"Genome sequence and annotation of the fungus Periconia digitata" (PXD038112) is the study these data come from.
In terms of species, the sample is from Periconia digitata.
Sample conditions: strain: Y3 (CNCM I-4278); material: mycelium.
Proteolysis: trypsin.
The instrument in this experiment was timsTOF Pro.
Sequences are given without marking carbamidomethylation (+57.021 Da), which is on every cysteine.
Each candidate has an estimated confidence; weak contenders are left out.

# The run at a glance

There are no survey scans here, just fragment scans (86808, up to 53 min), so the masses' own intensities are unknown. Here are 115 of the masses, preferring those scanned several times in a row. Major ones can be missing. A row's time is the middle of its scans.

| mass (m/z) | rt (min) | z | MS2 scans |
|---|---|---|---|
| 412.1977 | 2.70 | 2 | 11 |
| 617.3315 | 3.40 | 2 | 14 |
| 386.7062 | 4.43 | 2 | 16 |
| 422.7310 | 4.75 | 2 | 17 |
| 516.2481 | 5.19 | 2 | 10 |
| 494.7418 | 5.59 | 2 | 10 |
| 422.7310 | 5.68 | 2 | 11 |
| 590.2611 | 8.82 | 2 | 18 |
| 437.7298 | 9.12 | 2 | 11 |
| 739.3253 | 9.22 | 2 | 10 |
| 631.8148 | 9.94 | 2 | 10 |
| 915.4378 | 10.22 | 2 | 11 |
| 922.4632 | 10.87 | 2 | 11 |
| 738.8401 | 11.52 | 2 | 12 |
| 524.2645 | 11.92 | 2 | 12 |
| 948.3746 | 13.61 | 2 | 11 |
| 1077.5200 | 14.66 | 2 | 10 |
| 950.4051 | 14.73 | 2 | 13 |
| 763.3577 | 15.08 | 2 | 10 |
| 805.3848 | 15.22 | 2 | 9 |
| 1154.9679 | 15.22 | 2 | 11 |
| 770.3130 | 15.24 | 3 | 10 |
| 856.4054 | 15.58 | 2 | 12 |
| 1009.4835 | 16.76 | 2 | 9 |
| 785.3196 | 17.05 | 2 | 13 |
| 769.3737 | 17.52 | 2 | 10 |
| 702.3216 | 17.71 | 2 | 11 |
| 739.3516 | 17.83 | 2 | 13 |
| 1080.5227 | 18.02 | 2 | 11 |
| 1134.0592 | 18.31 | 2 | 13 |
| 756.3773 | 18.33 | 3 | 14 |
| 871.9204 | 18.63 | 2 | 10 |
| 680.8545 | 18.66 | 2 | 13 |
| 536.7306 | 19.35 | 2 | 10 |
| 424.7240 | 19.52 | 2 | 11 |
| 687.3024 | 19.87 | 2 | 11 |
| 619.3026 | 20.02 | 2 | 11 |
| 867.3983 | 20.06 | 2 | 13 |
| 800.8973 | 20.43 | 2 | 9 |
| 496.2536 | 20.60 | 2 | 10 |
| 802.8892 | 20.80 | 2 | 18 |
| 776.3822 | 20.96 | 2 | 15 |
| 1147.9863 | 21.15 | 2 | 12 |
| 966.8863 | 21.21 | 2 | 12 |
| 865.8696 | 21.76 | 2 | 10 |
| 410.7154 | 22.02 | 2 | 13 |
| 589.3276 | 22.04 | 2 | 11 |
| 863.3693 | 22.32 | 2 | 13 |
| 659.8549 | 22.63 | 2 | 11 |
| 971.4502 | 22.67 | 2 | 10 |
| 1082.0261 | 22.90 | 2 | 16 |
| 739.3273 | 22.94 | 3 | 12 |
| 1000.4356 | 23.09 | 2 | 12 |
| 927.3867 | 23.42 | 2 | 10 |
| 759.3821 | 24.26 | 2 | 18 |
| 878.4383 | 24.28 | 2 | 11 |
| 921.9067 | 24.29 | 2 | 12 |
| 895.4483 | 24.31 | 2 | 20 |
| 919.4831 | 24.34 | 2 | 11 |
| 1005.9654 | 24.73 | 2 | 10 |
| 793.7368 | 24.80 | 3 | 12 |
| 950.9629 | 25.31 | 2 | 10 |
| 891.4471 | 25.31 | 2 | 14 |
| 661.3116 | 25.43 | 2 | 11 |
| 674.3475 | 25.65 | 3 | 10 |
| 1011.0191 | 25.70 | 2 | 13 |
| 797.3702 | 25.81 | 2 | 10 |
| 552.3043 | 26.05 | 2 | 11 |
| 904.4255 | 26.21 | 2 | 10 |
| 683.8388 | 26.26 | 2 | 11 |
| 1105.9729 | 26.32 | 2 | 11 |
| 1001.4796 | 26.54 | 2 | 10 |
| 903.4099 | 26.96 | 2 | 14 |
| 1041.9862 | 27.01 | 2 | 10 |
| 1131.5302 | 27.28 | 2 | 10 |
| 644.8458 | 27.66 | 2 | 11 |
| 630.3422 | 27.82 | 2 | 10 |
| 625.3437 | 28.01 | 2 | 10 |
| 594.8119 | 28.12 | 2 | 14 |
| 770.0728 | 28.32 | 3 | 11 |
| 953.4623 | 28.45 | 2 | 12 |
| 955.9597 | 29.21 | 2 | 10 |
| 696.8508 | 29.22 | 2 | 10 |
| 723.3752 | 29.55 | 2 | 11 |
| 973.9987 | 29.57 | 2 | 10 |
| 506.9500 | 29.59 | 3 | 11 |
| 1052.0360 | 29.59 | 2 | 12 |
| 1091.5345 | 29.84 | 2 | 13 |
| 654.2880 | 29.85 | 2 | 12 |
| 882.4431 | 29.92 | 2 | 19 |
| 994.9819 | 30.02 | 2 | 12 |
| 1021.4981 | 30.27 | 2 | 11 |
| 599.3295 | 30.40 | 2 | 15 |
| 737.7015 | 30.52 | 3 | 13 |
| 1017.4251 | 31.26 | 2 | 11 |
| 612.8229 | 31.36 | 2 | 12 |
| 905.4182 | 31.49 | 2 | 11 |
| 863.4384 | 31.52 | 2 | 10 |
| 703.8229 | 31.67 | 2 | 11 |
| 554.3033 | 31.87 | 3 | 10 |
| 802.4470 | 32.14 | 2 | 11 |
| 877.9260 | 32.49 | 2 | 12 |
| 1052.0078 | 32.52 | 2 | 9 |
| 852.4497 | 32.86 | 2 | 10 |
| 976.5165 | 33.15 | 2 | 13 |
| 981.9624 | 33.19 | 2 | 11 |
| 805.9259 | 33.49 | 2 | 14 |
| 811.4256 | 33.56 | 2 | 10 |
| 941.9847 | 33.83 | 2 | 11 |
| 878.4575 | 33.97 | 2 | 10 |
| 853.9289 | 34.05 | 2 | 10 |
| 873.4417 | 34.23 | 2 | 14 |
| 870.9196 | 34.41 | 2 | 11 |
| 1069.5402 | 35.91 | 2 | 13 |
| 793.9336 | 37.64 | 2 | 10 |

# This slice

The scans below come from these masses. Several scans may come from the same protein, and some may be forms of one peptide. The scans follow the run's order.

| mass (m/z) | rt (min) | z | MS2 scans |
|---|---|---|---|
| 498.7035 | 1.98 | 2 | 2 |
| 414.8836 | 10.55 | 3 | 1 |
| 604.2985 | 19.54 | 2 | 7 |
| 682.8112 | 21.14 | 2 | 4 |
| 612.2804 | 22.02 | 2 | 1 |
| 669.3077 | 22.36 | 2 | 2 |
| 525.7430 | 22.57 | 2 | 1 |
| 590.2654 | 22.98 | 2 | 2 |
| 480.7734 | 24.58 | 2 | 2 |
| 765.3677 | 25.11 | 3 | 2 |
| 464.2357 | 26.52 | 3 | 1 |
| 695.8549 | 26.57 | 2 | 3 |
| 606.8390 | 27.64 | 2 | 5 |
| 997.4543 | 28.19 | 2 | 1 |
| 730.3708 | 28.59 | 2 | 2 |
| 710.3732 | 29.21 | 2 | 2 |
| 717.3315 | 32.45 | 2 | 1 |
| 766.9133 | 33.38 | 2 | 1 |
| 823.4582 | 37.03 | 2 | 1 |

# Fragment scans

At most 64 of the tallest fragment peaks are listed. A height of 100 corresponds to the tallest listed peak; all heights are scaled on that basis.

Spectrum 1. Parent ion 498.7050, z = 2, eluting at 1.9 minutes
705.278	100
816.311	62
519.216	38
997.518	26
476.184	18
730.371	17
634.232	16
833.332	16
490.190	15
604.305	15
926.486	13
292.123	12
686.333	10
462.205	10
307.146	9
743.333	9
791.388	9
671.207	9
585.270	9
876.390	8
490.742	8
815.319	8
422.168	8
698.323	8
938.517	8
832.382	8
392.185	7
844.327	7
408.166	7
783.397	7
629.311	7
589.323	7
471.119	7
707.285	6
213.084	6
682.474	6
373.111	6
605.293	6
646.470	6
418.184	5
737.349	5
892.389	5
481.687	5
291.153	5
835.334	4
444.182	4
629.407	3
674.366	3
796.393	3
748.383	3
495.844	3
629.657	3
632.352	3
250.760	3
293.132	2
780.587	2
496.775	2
Hits:
1. YQADPDCK - 99%
Source protein: ATP citrate synthase (PDIGIT_LOCUS504, A0A9W4XD58)
Fragment assignments:
internal DP: 213.08
b2: 292.12
y2: 307.15
internal PDC: 373.11
y7-H2O 2+: 408.17
y3: 422.17
precursor-NH3 2+: 490.19
y4: 519.22
y5: 634.23
y6: 705.28
y7-H2O: 815.32
y7-NH3: 816.31
y7: 833.33

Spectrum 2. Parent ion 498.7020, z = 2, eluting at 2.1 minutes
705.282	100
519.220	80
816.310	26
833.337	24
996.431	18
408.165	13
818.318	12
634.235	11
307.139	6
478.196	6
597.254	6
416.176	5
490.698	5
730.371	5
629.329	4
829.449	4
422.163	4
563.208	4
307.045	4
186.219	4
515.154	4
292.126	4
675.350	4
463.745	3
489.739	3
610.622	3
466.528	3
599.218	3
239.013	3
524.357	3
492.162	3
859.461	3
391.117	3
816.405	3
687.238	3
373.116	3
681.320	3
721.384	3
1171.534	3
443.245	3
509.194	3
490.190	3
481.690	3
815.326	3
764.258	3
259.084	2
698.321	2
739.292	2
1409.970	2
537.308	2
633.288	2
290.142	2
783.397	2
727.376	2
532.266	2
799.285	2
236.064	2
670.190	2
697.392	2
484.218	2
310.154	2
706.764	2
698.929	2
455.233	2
The same precursor as scan 1 and at about the same time. The peaks in common include that scan's b2, y2, y3, y4, y5, y6 and y7.
Hits:
1. YQADPDCK - 99%
Source protein: ATP citrate synthase (PDIGIT_LOCUS504, A0A9W4XD58)
Fragment assignments:
b2: 292.13
y2: 307.14
internal PDC: 373.12
y7-H2O 2+: 408.17
y3: 422.16
b4: 478.20
precursor-NH3 2+: 490.19
y4: 519.22
y5: 634.24
y6: 705.28
y7-H2O: 815.33
y7-NH3: 816.31
y7: 833.34

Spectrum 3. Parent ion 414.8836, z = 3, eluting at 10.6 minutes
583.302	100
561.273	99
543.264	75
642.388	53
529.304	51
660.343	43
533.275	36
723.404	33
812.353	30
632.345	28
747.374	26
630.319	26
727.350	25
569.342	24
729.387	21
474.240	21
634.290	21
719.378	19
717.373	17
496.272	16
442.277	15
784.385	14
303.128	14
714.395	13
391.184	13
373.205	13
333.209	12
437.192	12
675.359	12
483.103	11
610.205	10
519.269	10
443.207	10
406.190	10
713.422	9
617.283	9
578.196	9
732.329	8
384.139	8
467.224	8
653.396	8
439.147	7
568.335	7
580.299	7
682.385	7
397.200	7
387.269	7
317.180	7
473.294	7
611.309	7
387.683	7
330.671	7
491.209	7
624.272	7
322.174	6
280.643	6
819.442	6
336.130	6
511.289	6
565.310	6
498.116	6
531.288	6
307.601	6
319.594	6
Hits:
1. YRPGSVSYVSK - 99%
Source protein: ATP citrate synthase (PDIGIT_LOCUS504, A0A9W4XD58)
Fragment assignments:
b6 2+: 330.67
y3: 333.21
b4: 474.24
y4: 496.27
y10-H2O 2+: 531.29
a5: 533.28
b5-H2O: 543.26
b5: 561.27
y5: 583.30
a6: 632.35
b6: 660.34
y6: 682.39
a7: 719.38
b7: 747.37

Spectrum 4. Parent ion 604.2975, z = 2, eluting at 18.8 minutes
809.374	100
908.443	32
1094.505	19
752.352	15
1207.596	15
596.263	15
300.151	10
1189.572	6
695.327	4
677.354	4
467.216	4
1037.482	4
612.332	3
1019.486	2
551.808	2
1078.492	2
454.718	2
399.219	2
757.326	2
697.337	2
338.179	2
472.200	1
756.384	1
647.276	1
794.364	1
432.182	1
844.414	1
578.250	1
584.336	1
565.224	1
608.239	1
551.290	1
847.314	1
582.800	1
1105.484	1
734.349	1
Hits:
1. LGEVGGVEEYR - 99%
Source protein: ATP citrate synthase (PDIGIT_LOCUS504, A0A9W4XD58)
Fragment assignments:
b3: 300.15
y2: 338.18
b4: 399.22
y8 2+: 454.72
y3: 467.22
y4-H2O: 578.25
a7: 584.34
y4: 596.26
b7: 612.33
y5: 695.33
y6-H2O: 734.35
y6: 752.35
y7: 809.37
y8: 908.44
y9-H2O: 1019.49
y9: 1037.48
y10: 1094.51

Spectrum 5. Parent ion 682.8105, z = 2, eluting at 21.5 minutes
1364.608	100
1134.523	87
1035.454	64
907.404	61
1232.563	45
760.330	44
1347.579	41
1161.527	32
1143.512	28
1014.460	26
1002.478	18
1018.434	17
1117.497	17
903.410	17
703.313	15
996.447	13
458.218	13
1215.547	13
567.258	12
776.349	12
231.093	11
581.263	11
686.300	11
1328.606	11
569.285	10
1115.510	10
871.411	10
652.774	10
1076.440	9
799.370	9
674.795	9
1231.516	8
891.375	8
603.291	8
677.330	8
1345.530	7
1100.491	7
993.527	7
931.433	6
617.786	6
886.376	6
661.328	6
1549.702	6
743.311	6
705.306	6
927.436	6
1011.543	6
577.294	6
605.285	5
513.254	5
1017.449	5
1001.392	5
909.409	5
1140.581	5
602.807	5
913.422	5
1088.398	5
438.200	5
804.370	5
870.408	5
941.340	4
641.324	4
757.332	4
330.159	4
Hits:
1. TEVQFGHAGSFAN - 99%
Source protein: ATP citrate synthase (PDIGIT_LOCUS504, A0A9W4XD58)
Fragment assignments:
b2: 231.09
y4: 438.20
b4: 458.22
a5: 577.29
b11 2+: 581.26
b5: 605.29
y7-NH3: 686.30
y7: 703.31
y8-NH3: 743.31
y8: 760.33
b7: 799.37
b8: 870.41
y9: 907.40
b9-H2O: 909.41
b9: 927.44
b10-H2O: 996.45
b10: 1014.46
y10-H2O: 1017.45
y10-NH3: 1018.43
y10: 1035.45
y11-NH3: 1117.50
y11: 1134.52
b11-H2O: 1143.51
b11: 1161.53
b12-NH3: 1215.55
b12: 1232.56
precursor: 1364.61

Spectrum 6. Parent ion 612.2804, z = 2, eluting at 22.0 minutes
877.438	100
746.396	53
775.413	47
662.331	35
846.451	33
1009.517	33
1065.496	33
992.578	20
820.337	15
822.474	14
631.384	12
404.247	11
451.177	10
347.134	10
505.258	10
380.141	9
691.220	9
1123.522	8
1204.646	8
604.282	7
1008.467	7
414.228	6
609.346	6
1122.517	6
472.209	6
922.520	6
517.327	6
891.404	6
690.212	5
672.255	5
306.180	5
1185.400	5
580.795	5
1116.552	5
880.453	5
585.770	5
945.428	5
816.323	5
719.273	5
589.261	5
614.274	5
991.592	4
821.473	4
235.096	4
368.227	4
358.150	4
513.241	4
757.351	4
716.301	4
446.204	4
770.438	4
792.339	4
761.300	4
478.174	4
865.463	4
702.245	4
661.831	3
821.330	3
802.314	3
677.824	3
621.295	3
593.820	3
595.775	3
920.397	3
Hits:
1. TGGMMDNIVASK - 99%
Source protein: ATP citrate synthase (PDIGIT_LOCUS504, A0A9W4XD58)
Fragment assignments:
b4: 347.13
y4: 404.25
b5: 478.17
y5: 517.33
b7-NH3: 690.21
y7: 746.40
b8-H2O: 802.31
b8: 820.34
y8: 877.44
y9: 1008.47
y10: 1065.50
y11: 1122.52

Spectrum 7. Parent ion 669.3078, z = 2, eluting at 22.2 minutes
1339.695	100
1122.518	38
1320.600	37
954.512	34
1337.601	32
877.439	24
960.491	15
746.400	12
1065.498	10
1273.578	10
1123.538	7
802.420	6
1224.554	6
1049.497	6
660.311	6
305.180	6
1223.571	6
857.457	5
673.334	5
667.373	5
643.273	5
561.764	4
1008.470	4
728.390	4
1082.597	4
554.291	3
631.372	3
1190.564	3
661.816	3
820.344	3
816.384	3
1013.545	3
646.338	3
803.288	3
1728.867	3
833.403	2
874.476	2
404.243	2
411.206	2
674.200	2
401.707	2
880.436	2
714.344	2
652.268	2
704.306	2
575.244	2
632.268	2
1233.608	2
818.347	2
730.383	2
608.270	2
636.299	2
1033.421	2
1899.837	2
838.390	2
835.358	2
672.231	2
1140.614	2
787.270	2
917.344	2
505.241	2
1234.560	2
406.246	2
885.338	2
Against scan 6, the neutral mass is about 114.05 Da heavier. Shared peaks include scan 6's y4, y7, y8, y9, y10 and y11. Shifted by that mass: that scan's y5 to 631.37 (y6 here).
Hits:
1. NTGGMMDNIVASK - 99%
Source protein: ATP citrate synthase (PDIGIT_LOCUS504, A0A9W4XD58)
Fragment assignments:
y3: 305.18
y4: 404.24
y11 2+: 561.76
y6: 631.37
y7-H2O: 728.39
y7: 746.40
y8: 877.44
b9-NH3: 917.34
y9: 1008.47
y10: 1065.50
y11: 1122.52
y12: 1223.57
precursor: 1337.60

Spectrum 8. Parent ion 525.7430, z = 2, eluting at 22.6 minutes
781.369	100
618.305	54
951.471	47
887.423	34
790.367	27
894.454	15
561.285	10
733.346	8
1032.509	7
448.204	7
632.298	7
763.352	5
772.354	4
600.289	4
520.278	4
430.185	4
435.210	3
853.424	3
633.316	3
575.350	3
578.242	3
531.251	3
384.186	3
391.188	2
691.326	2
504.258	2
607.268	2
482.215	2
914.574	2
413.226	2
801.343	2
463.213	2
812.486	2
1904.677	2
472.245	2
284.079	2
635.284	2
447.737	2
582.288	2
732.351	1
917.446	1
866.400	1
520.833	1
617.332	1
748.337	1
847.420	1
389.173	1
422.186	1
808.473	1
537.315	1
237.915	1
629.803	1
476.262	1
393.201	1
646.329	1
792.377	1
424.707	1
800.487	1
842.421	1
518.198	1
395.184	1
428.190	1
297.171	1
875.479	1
Hits:
1. YPGTTFIDH - 99%
Source protein: ATP citrate synthase (PDIGIT_LOCUS504, A0A9W4XD58)
Fragment assignments:
y3: 384.19
y8-H2O 2+: 435.21
y4: 531.25
y5: 632.30
y6: 733.35
y7-H2O: 772.35
y7: 790.37
y8: 887.42

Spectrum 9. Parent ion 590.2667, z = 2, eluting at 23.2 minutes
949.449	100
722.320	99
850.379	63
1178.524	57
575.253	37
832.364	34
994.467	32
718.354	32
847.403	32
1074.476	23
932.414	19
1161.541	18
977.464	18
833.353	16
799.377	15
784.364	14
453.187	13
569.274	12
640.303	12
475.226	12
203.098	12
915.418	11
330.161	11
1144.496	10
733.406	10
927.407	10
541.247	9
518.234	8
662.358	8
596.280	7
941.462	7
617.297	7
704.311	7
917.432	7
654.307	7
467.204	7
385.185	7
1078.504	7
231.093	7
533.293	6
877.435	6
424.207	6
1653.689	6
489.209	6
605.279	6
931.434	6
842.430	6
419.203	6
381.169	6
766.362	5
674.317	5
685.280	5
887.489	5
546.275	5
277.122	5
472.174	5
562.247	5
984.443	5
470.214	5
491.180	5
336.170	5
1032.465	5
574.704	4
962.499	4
Relative to scan 5, the neutral mass is about 185.09 Da lighter. Shared peaks include that scan's b2, b5 and b7. Moved by the same mass: scan 5's y7 to 518.23 (y5 here), y8 to 575.25 (y6 here), y9 to 722.32 (y7 here), y10 to 850.38 (y8 here), y11 to 949.45 (y9 here).
Hits:
1. TEVQFGHAGSF - 99%
Source protein: ATP citrate synthase (PDIGIT_LOCUS504, A0A9W4XD58)
Fragment assignments:
a2: 203.10
b2: 231.09
b3: 330.16
y4: 381.17
internal QFGH: 470.21
y9 2+: 475.23
y5: 518.23
y6: 575.25
b5: 605.28
y7-H2O: 704.31
y7: 722.32
b7: 799.38
y8-H2O: 832.36
y8-NH3: 833.35
y8: 850.38
y9-H2O: 931.43
y9-NH3: 932.41
y9: 949.45
y10: 1078.50

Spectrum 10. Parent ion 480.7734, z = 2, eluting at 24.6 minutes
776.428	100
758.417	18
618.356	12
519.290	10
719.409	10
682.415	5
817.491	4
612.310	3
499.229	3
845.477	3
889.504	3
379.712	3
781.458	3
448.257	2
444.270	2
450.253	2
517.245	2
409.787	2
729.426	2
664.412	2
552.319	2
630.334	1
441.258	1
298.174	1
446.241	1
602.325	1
Hits:
1. AIGTVAGMLK - 99%
Source protein: ATP citrate synthase (PDIGIT_LOCUS504, A0A9W4XD58)
Fragment assignments:
y8-H2O 2+: 379.71
y4: 448.26
y5: 519.29
b7-H2O: 552.32
y6: 618.36
y7: 719.41
y8-H2O: 758.42
y8: 776.43
y9: 889.50

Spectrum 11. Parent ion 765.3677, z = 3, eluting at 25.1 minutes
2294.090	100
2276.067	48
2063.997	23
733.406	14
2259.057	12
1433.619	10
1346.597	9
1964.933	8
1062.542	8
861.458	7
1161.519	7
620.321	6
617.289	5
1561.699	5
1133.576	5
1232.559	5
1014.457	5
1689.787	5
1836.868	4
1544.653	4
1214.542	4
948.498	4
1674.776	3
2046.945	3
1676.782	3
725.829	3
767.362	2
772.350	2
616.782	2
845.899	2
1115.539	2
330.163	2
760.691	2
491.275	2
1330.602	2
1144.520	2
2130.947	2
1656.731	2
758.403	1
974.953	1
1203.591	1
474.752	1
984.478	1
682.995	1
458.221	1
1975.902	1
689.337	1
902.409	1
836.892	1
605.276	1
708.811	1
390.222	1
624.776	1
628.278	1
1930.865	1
Relative to scan 5, this peptide measures about 929.47 Da heavier. Recurring here: that scan's b4, b10, b11 and b12. Moved by the same mass: that scan's y8 to 1689.79 (y17 here), y9 to 1836.87 (y18 here), y10 to 1964.93 (y19 here), y11 to 2064.00 (y20 here).
Hits:
1. TEVQFGHAGSFANSQLETAATK - 99%
Source protein: ATP citrate synthase (PDIGIT_LOCUS504, A0A9W4XD58)
Fragment assignments:
b3: 330.16
b4: 458.22
y9 2+: 474.75
y5: 491.28
b12 2+: 616.78
y6: 620.32
b14-NH3 2+: 708.81
y7: 733.41
b15-H2O 2+: 772.35
y17-NH3 2+: 836.89
y8: 861.46
b17 2+: 902.41
y9: 948.50
b10: 1014.46
y10: 1062.54
y11-H2O: 1115.54
y11: 1133.58
b11-NH3: 1144.52
b11: 1161.52
b12-H2O: 1214.54
b12: 1232.56
b13: 1346.60
b14: 1433.62
b15-NH3: 1544.65
b15: 1561.70
b16-H2O: 1656.73
b16: 1674.78
y17: 1689.79
y18: 1836.87
y19: 1964.93
b19: 1975.90
b20: 2046.95
y20: 2064.00
b21-NH3: 2130.95
precursor: 2294.09

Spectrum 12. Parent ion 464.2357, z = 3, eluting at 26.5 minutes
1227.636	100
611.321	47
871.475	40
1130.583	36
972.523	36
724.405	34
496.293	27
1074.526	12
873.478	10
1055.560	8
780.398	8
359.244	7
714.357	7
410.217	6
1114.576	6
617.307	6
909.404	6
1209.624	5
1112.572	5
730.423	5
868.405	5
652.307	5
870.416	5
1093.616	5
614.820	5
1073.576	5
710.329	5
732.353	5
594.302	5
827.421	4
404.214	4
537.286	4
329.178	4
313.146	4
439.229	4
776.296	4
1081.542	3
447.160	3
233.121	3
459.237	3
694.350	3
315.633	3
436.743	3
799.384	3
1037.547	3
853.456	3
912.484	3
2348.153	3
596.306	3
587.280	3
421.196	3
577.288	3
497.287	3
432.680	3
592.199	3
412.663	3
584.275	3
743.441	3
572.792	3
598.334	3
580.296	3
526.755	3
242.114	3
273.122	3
Relative to scan 8, the neutral mass is about 340.21 Da heavier. Moved by the same mass: scan 8's y3 to 724.41 (y6 here), y4 to 871.48 (y7 here), y5 to 972.52 (y8 here), y6 to 1073.58 (y9 here), y7 to 1130.58 (y10 here).
Hits:
1. YPGTTFIDHALR - 99%
Source protein: ATP citrate synthase (PDIGIT_LOCUS504, A0A9W4XD58)
Fragment assignments:
y3: 359.24
y4: 496.29
y9 2+: 537.29
y5-NH3: 594.30
y5: 611.32
y6: 724.41
b7: 780.40
y7-H2O: 853.46
y7: 871.48
y8: 972.52
y9-H2O: 1055.56
y9: 1073.58
y10-H2O: 1112.57
y10: 1130.58
y11-H2O: 1209.62
y11: 1227.64

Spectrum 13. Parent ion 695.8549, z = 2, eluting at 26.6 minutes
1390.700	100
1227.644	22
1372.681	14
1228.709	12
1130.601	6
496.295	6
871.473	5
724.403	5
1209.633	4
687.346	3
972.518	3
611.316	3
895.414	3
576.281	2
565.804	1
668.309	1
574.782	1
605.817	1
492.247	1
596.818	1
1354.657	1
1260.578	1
The same neutral mass as scan 12, in a different charge state and at about the same time. Shared peaks include that scan's y4, y5, y6, y7, y8, y10 and y11.
Hits:
1. YPGTTFIDHALR - 99%
Source protein: ATP citrate synthase (PDIGIT_LOCUS504, A0A9W4XD58)
Fragment assignments:
y4: 496.30
y10 2+: 565.80
y11-NH3 2+: 605.82
y5: 611.32
precursor-NH3 2+: 687.35
y6: 724.40
y7: 871.47
b8: 895.41
y8: 972.52
y10: 1130.60
y11-H2O: 1209.63
y11: 1227.64
precursor: 1390.70

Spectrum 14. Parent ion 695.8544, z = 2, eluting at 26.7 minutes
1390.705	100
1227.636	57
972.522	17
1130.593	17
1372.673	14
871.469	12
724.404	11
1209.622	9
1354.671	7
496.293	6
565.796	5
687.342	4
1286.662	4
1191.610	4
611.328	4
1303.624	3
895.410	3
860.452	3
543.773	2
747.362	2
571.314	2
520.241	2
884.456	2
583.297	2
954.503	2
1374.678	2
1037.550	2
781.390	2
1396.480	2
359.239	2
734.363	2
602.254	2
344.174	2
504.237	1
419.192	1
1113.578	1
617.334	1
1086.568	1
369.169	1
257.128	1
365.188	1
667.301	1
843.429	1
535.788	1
The same precursor as scan 13 and at about the same time. Shared peaks include scan 13's y4, y5, y6, y7, y8, y10, y10 2+ and y11.
Hits:
1. YPGTTFIDHALR - 99%
Source protein: ATP citrate synthase (PDIGIT_LOCUS504, A0A9W4XD58)
Fragment assignments:
y3: 359.24
b4: 419.19
y4: 496.29
b5: 520.24
y10 2+: 565.80
y5: 611.33
b6: 667.30
precursor-NH3 2+: 687.34
y6: 724.40
y7: 871.47
b8: 895.41
y8-H2O: 954.50
y8: 972.52
y10-NH3: 1113.58
y10: 1130.59
y11-H2O: 1209.62
y11: 1227.64
precursor: 1390.71

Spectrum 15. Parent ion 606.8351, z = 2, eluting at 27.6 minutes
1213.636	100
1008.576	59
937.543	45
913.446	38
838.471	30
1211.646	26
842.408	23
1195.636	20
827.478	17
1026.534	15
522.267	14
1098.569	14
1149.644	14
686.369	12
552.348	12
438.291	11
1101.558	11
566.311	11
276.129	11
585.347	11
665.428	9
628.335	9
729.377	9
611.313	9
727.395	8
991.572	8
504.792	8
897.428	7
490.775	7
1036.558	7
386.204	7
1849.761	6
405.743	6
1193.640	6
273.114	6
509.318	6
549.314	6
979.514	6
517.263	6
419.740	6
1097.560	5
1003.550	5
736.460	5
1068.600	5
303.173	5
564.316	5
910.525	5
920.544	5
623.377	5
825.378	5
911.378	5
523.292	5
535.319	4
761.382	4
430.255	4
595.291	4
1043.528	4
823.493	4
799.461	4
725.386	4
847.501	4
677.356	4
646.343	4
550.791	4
Hits:
1. SGQINKPIVAW - 99%
Source protein: ATP citrate synthase (PDIGIT_LOCUS504, A0A9W4XD58)
Fragment assignments:
b3: 273.11
y2: 276.13
b4: 386.20
b8 2+: 419.74
b10 2+: 504.79
y5: 585.35
b6-NH3: 611.31
b6: 628.34
b7: 725.39
y7: 827.48
b8: 838.47
b9: 937.54
b10-NH3: 991.57
b10: 1008.58
y9: 1068.60

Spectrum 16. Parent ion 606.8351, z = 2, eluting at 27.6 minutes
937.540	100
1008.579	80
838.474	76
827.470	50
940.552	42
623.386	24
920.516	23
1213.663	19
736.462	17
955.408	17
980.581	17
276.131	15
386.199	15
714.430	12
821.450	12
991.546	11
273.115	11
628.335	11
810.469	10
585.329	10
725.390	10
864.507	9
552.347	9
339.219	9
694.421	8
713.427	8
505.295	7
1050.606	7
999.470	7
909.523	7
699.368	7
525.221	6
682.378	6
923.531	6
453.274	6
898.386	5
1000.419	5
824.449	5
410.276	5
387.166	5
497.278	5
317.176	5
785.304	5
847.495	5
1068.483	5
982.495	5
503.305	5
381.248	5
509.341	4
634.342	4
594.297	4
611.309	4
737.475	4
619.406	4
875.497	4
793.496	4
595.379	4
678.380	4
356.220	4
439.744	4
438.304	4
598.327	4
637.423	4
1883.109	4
The same precursor as scan 15 and at about the same time. Shared peaks include scan 15's b4, b6, b7, b8, b9, b10, y2 and y7.
Hits:
1. SGQINKPIVAW - 99%
Source protein: ATP citrate synthase (PDIGIT_LOCUS504, A0A9W4XD58)
Fragment assignments:
b3: 273.12
y2: 276.13
internal PIVA: 381.25
b4: 386.20
internal KPIV: 438.30
internal INKP: 453.27
y5: 585.33
precursor-NH3 2+: 598.33
b6-NH3: 611.31
b6: 628.34
y6: 713.43
b7: 725.39
b8-NH3: 821.45
y7: 827.47
b8: 838.47
b9-NH3: 920.52
y8-NH3: 923.53
b9: 937.54
y8: 940.55
a10: 980.58
b10-NH3: 991.55
b10: 1008.58

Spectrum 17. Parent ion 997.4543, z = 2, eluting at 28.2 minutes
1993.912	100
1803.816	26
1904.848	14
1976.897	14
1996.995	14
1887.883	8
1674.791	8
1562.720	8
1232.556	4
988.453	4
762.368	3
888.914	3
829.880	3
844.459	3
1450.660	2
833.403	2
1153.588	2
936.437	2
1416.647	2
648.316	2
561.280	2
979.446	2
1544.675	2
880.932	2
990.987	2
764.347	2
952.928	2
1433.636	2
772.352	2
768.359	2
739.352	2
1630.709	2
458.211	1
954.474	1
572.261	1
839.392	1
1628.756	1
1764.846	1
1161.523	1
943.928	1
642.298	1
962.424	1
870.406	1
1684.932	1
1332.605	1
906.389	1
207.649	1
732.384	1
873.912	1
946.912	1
Against scan 11, this peptide measures about 300.19 Da lighter. The peaks in common include that scan's b11, b12, b14 and b16. Shifted by that mass: scan 11's y8 to 561.28 (y5 here), y9 to 648.32 (y6 here), y10 to 762.37 (y7 here), y11 to 833.40 (y8 here).
Hits:
1. TEVQFGHAGSFANSQLETA - 99%
Source protein: ATP citrate synthase (PDIGIT_LOCUS504, A0A9W4XD58)
Fragment assignments:
y5: 561.28
b11-H2O 2+: 572.26
y6: 648.32
y7: 762.37
b15-H2O 2+: 772.35
y8: 833.40
b8: 870.41
y17-NH3 2+: 873.91
b18-H2O 2+: 943.93
b18 2+: 952.93
precursor-H2O 2+: 988.45
b11: 1161.52
b12: 1232.56
y13: 1332.61
b14: 1433.64
b15-NH3: 1544.68
b16: 1674.79
b17: 1803.82
b18: 1904.85
precursor: 1993.91

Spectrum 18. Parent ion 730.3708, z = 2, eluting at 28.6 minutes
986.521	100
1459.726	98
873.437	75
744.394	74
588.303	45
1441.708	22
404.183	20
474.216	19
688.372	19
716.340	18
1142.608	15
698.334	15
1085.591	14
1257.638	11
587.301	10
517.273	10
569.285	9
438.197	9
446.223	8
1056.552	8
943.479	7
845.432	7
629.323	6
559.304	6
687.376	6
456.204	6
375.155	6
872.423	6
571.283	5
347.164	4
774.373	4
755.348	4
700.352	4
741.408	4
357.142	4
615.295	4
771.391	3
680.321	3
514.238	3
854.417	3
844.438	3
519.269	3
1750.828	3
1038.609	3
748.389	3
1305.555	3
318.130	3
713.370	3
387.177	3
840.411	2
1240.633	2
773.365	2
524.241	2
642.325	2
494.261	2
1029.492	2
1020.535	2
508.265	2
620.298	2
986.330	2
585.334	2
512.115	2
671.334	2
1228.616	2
Hits:
1. TTDGVLEGVAIGGDR - 99%
Source protein: ATP citrate synthase (PDIGIT_LOCUS504, A0A9W4XD58)
Fragment assignments:
b3: 318.13
y3: 347.16
b4-H2O: 357.14
b4: 375.16
y4: 404.18
a5: 446.22
b5-H2O: 456.20
b5: 474.22
y5: 517.27
a6: 559.30
b6-H2O: 569.29
y6-NH3: 571.28
b6: 587.30
y6: 588.30
y13 2+: 629.32
y14-NH3 2+: 671.33
y7: 687.38
b7-H2O: 698.33
b7: 716.34
y8: 744.39
b8-H2O: 755.35
b8: 773.37
a9: 844.44
b9-H2O: 854.42
b9: 872.42
y9: 873.44
b10: 943.48
y10: 986.52
b11: 1056.55
y11: 1085.59
y12: 1142.61
y13: 1257.64
precursor: 1459.73

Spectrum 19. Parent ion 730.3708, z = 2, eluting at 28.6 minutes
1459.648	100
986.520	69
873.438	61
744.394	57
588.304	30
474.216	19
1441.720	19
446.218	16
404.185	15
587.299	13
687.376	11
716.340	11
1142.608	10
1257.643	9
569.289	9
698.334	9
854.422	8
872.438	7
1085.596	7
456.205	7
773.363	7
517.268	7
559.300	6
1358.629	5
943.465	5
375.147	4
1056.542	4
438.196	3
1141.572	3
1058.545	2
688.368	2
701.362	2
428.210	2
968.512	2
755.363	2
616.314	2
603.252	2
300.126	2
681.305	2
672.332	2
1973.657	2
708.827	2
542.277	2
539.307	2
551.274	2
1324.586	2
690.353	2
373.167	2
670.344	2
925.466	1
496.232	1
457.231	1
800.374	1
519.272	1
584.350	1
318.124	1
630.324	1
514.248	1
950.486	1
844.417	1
Same precursor as scan 18 and at about the same time. Shared peaks include scan 18's y6, y7, y8, y9, y10, y11, y12 and y13.
Hits:
1. TTDGVLEGVAIGGDR - 99%
Source protein: ATP citrate synthase (PDIGIT_LOCUS504, A0A9W4XD58)
Fragment assignments:
b3: 318.12
internal TDGV: 373.17
b4: 375.15
y4: 404.19
a5: 446.22
b5-H2O: 456.21
b5: 474.22
y5: 517.27
a6: 559.30
b6-H2O: 569.29
b6: 587.30
y6: 588.30
y7-NH3: 670.34
y7: 687.38
b7-H2O: 698.33
b7: 716.34
y8: 744.39
b8: 773.36
b9-H2O: 854.42
b9: 872.44
y9: 873.44
b10-H2O: 925.47
b10: 943.47
y10-H2O: 968.51
y10: 986.52
b11: 1056.54
y11: 1085.60
y12: 1142.61
y13: 1257.64

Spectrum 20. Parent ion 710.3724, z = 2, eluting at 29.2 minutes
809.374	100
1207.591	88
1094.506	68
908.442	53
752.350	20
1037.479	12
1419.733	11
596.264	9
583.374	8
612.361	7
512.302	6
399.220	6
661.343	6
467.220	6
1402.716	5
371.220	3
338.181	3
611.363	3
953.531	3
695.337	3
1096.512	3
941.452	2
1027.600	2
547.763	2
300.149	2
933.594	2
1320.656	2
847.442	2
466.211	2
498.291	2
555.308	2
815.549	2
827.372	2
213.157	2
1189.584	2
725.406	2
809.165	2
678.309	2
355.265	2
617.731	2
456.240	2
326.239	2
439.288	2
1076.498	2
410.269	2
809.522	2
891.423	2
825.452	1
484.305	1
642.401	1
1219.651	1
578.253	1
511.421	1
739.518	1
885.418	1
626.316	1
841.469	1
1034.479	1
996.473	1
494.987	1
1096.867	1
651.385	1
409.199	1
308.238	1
Against scan 4, the neutral mass is about 212.15 Da heavier. Recurring here: that scan's y3, y4, y5, y6, y7, y8, y9 and y10. Shifted by that mass: that scan's b3 to 512.30 (b5 here), b4 to 611.36 (b6 here).
Hits:
1. VLLGEVGGVEEYR - 99%
Source protein: ATP citrate synthase (PDIGIT_LOCUS504, A0A9W4XD58)
Fragment assignments:
b2: 213.16
b3-H2O: 308.24
b3: 326.24
y2: 338.18
internal LGEV: 399.22
y3: 467.22
b5: 512.30
y10 2+: 547.76
y4-H2O: 578.25
a6: 583.37
y4: 596.26
b6: 611.36
y5-NH3: 678.31
y5: 695.34
b8: 725.41
y6: 752.35
y7: 809.37
y8-NH3: 891.42
y8: 908.44
b10: 953.53
y9: 1037.48
y10-H2O: 1076.50
y10: 1094.51
y11-H2O: 1189.58
y11: 1207.59
y12: 1320.66
precursor: 1419.73

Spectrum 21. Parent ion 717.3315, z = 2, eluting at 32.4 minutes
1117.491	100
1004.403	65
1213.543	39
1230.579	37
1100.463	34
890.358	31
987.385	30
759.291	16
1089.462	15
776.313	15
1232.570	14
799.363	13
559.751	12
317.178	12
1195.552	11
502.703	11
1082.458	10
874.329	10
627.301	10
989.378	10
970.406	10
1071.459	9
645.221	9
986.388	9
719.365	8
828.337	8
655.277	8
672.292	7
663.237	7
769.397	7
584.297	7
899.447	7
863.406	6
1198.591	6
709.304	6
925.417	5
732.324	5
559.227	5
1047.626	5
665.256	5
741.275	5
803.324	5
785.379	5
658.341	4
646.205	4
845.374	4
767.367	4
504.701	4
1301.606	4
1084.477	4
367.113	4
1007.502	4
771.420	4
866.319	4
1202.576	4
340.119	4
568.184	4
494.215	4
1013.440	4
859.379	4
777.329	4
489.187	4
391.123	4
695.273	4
Hits:
1. SGGMSNELNNIIAN - 99%
Source protein: ATP citrate synthase (PDIGIT_LOCUS504, A0A9W4XD58)
Fragment assignments:
y3: 317.18
b7-H2O: 645.22
b7-NH3: 646.21
y6: 658.34
b7: 663.24
b8-NH3: 759.29
y7: 771.42
b8: 776.31
b9: 890.36
b10-H2O: 986.39
b10-NH3: 987.39
b10: 1004.40
b11-NH3: 1100.46
b11: 1117.49
a12: 1202.58
b12-NH3: 1213.54
b12: 1230.58
y11: 1232.57
b13: 1301.61

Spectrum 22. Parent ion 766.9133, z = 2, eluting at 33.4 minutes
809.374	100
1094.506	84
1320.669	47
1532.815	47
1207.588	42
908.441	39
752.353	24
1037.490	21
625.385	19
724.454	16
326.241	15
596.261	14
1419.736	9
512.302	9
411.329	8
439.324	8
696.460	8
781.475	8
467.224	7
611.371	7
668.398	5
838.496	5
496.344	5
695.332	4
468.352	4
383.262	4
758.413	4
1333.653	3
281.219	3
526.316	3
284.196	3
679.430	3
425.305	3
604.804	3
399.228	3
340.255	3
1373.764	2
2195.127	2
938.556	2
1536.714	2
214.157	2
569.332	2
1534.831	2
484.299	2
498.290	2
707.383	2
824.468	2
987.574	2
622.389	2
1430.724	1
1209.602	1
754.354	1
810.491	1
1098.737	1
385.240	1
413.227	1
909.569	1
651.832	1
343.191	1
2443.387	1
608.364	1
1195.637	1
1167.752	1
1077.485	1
Relative to scan 20, this peptide measures about 113.08 Da heavier. The peaks in common include that scan's y5, y6, y7, y8, y9, y10, y11 and y12. Shifted by that mass: that scan's b2 to 326.24 (b3 here), b3 to 439.32 (b4 here), b5 to 625.39 (b6 here), b6 to 724.45 (b7 here), b8 to 838.50 (b9 here).
Hits:
1. IVLLGEVGGVEEYR - 99%
Source protein: ATP citrate synthase (PDIGIT_LOCUS504, A0A9W4XD58)
Fragment assignments:
internal LLG: 284.20
b3: 326.24
internal VLLG: 383.26
a4: 411.33
b4: 439.32
y3: 467.22
a5: 468.35
b5: 496.34
y4: 596.26
b6: 625.39
y12-H2O 2+: 651.83
y5: 695.33
a7: 696.46
b7: 724.45
y6: 752.35
b8: 781.48
y7: 809.37
b9: 838.50
y8: 908.44
y9: 1037.49
y10-NH3: 1077.49
y10: 1094.51
b12: 1195.64
y11: 1207.59
y12: 1320.67
y13: 1419.74
precursor: 1532.82

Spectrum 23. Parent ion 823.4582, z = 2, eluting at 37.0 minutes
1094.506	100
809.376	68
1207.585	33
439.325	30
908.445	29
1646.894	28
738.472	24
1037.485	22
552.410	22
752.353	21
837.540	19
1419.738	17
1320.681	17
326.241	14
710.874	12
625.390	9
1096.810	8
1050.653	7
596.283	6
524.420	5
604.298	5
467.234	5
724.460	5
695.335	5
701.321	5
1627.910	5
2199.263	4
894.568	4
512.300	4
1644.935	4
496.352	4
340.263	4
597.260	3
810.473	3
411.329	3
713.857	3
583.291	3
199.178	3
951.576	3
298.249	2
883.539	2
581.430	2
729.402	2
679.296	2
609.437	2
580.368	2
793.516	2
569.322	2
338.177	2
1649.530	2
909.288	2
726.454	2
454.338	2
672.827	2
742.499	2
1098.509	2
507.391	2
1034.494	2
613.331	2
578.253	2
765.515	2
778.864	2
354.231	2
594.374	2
Relative to scan 22, the neutral mass is about 113.09 Da heavier. Recurring here: scan 22's y6, y7, y8, y9, y10, y11, y12 and y13. Shifted by that mass: scan 22's b3 to 439.33 (b4 here), b4 to 552.41 (b5 here), b5 to 609.44 (b6 here), b6 to 738.47 (b7 here), b7 to 837.54 (b8 here).
Hits:
1. IIVLLGEVGGVEEYR - 99%
Source protein: ATP citrate synthase (PDIGIT_LOCUS504, A0A9W4XD58)
Fragment assignments:
a2: 199.18
a3: 298.25
b3: 326.24
y2: 338.18
a4: 411.33
b4: 439.33
b5: 552.41
y4-H2O: 578.25
y11 2+: 604.30
b6: 609.44
y5: 695.34
b7: 738.47
y6: 752.35
y7: 809.38
b8: 837.54
b9: 894.57
y8: 908.45
b10: 951.58
y9: 1037.49
b11: 1050.65
y10: 1094.51
y11: 1207.59
y12: 1320.68
y13: 1419.74

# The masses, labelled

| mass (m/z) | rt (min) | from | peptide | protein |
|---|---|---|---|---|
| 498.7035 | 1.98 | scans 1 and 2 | YQADPDCK | ATP citrate synthase (A0A9W4XD58) |
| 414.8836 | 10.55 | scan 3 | YRPGSVSYVSK | ATP citrate synthase (A0A9W4XD58) |
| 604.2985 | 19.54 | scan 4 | LGEVGGVEEYR | ATP citrate synthase (A0A9W4XD58) |
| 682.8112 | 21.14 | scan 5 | TEVQFGHAGSFAN | ATP citrate synthase (A0A9W4XD58) |
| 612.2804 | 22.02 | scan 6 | TGGMMDNIVASK | ATP citrate synthase (A0A9W4XD58) |
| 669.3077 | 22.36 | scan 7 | NTGGMMDNIVASK | ATP citrate synthase (A0A9W4XD58) |
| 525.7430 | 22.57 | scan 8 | YPGTTFIDH | ATP citrate synthase (A0A9W4XD58) |
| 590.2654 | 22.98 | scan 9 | TEVQFGHAGSF | ATP citrate synthase (A0A9W4XD58) |
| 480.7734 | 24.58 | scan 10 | AIGTVAGMLK | ATP citrate synthase (A0A9W4XD58) |
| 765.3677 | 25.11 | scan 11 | TEVQFGHAGSFANSQLETAATK | ATP citrate synthase (A0A9W4XD58) |
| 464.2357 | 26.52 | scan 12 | YPGTTFIDHALR | ATP citrate synthase (A0A9W4XD58) |
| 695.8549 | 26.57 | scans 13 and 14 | YPGTTFIDHALR | ATP citrate synthase (A0A9W4XD58) |
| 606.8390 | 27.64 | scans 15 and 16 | SGQINKPIVAW | ATP citrate synthase (A0A9W4XD58) |
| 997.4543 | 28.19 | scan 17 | TEVQFGHAGSFANSQLETA | ATP citrate synthase (A0A9W4XD58) |
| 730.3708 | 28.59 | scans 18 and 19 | TTDGVLEGVAIGGDR | ATP citrate synthase (A0A9W4XD58) |
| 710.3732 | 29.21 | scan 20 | VLLGEVGGVEEYR | ATP citrate synthase (A0A9W4XD58) |
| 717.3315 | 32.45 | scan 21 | SGGMSNELNNIIAN | ATP citrate synthase (A0A9W4XD58) |
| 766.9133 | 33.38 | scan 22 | IVLLGEVGGVEEYR | ATP citrate synthase (A0A9W4XD58) |
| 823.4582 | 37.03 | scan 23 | IIVLLGEVGGVEEYR | ATP citrate synthase (A0A9W4XD58) |

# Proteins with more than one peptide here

- Scans 1, 2, 3, 4, 5, 6, 7, 8, 9, 10, 11, 12, 13, 14, 15, 16, 17, 18, 19, 20, 21, 22 and 23: 18 peptides of ATP citrate synthase (PDIGIT_LOCUS504, A0A9W4XD58). These scans cover residues 190-202, 204-278 and 285-327 of its 666 residues.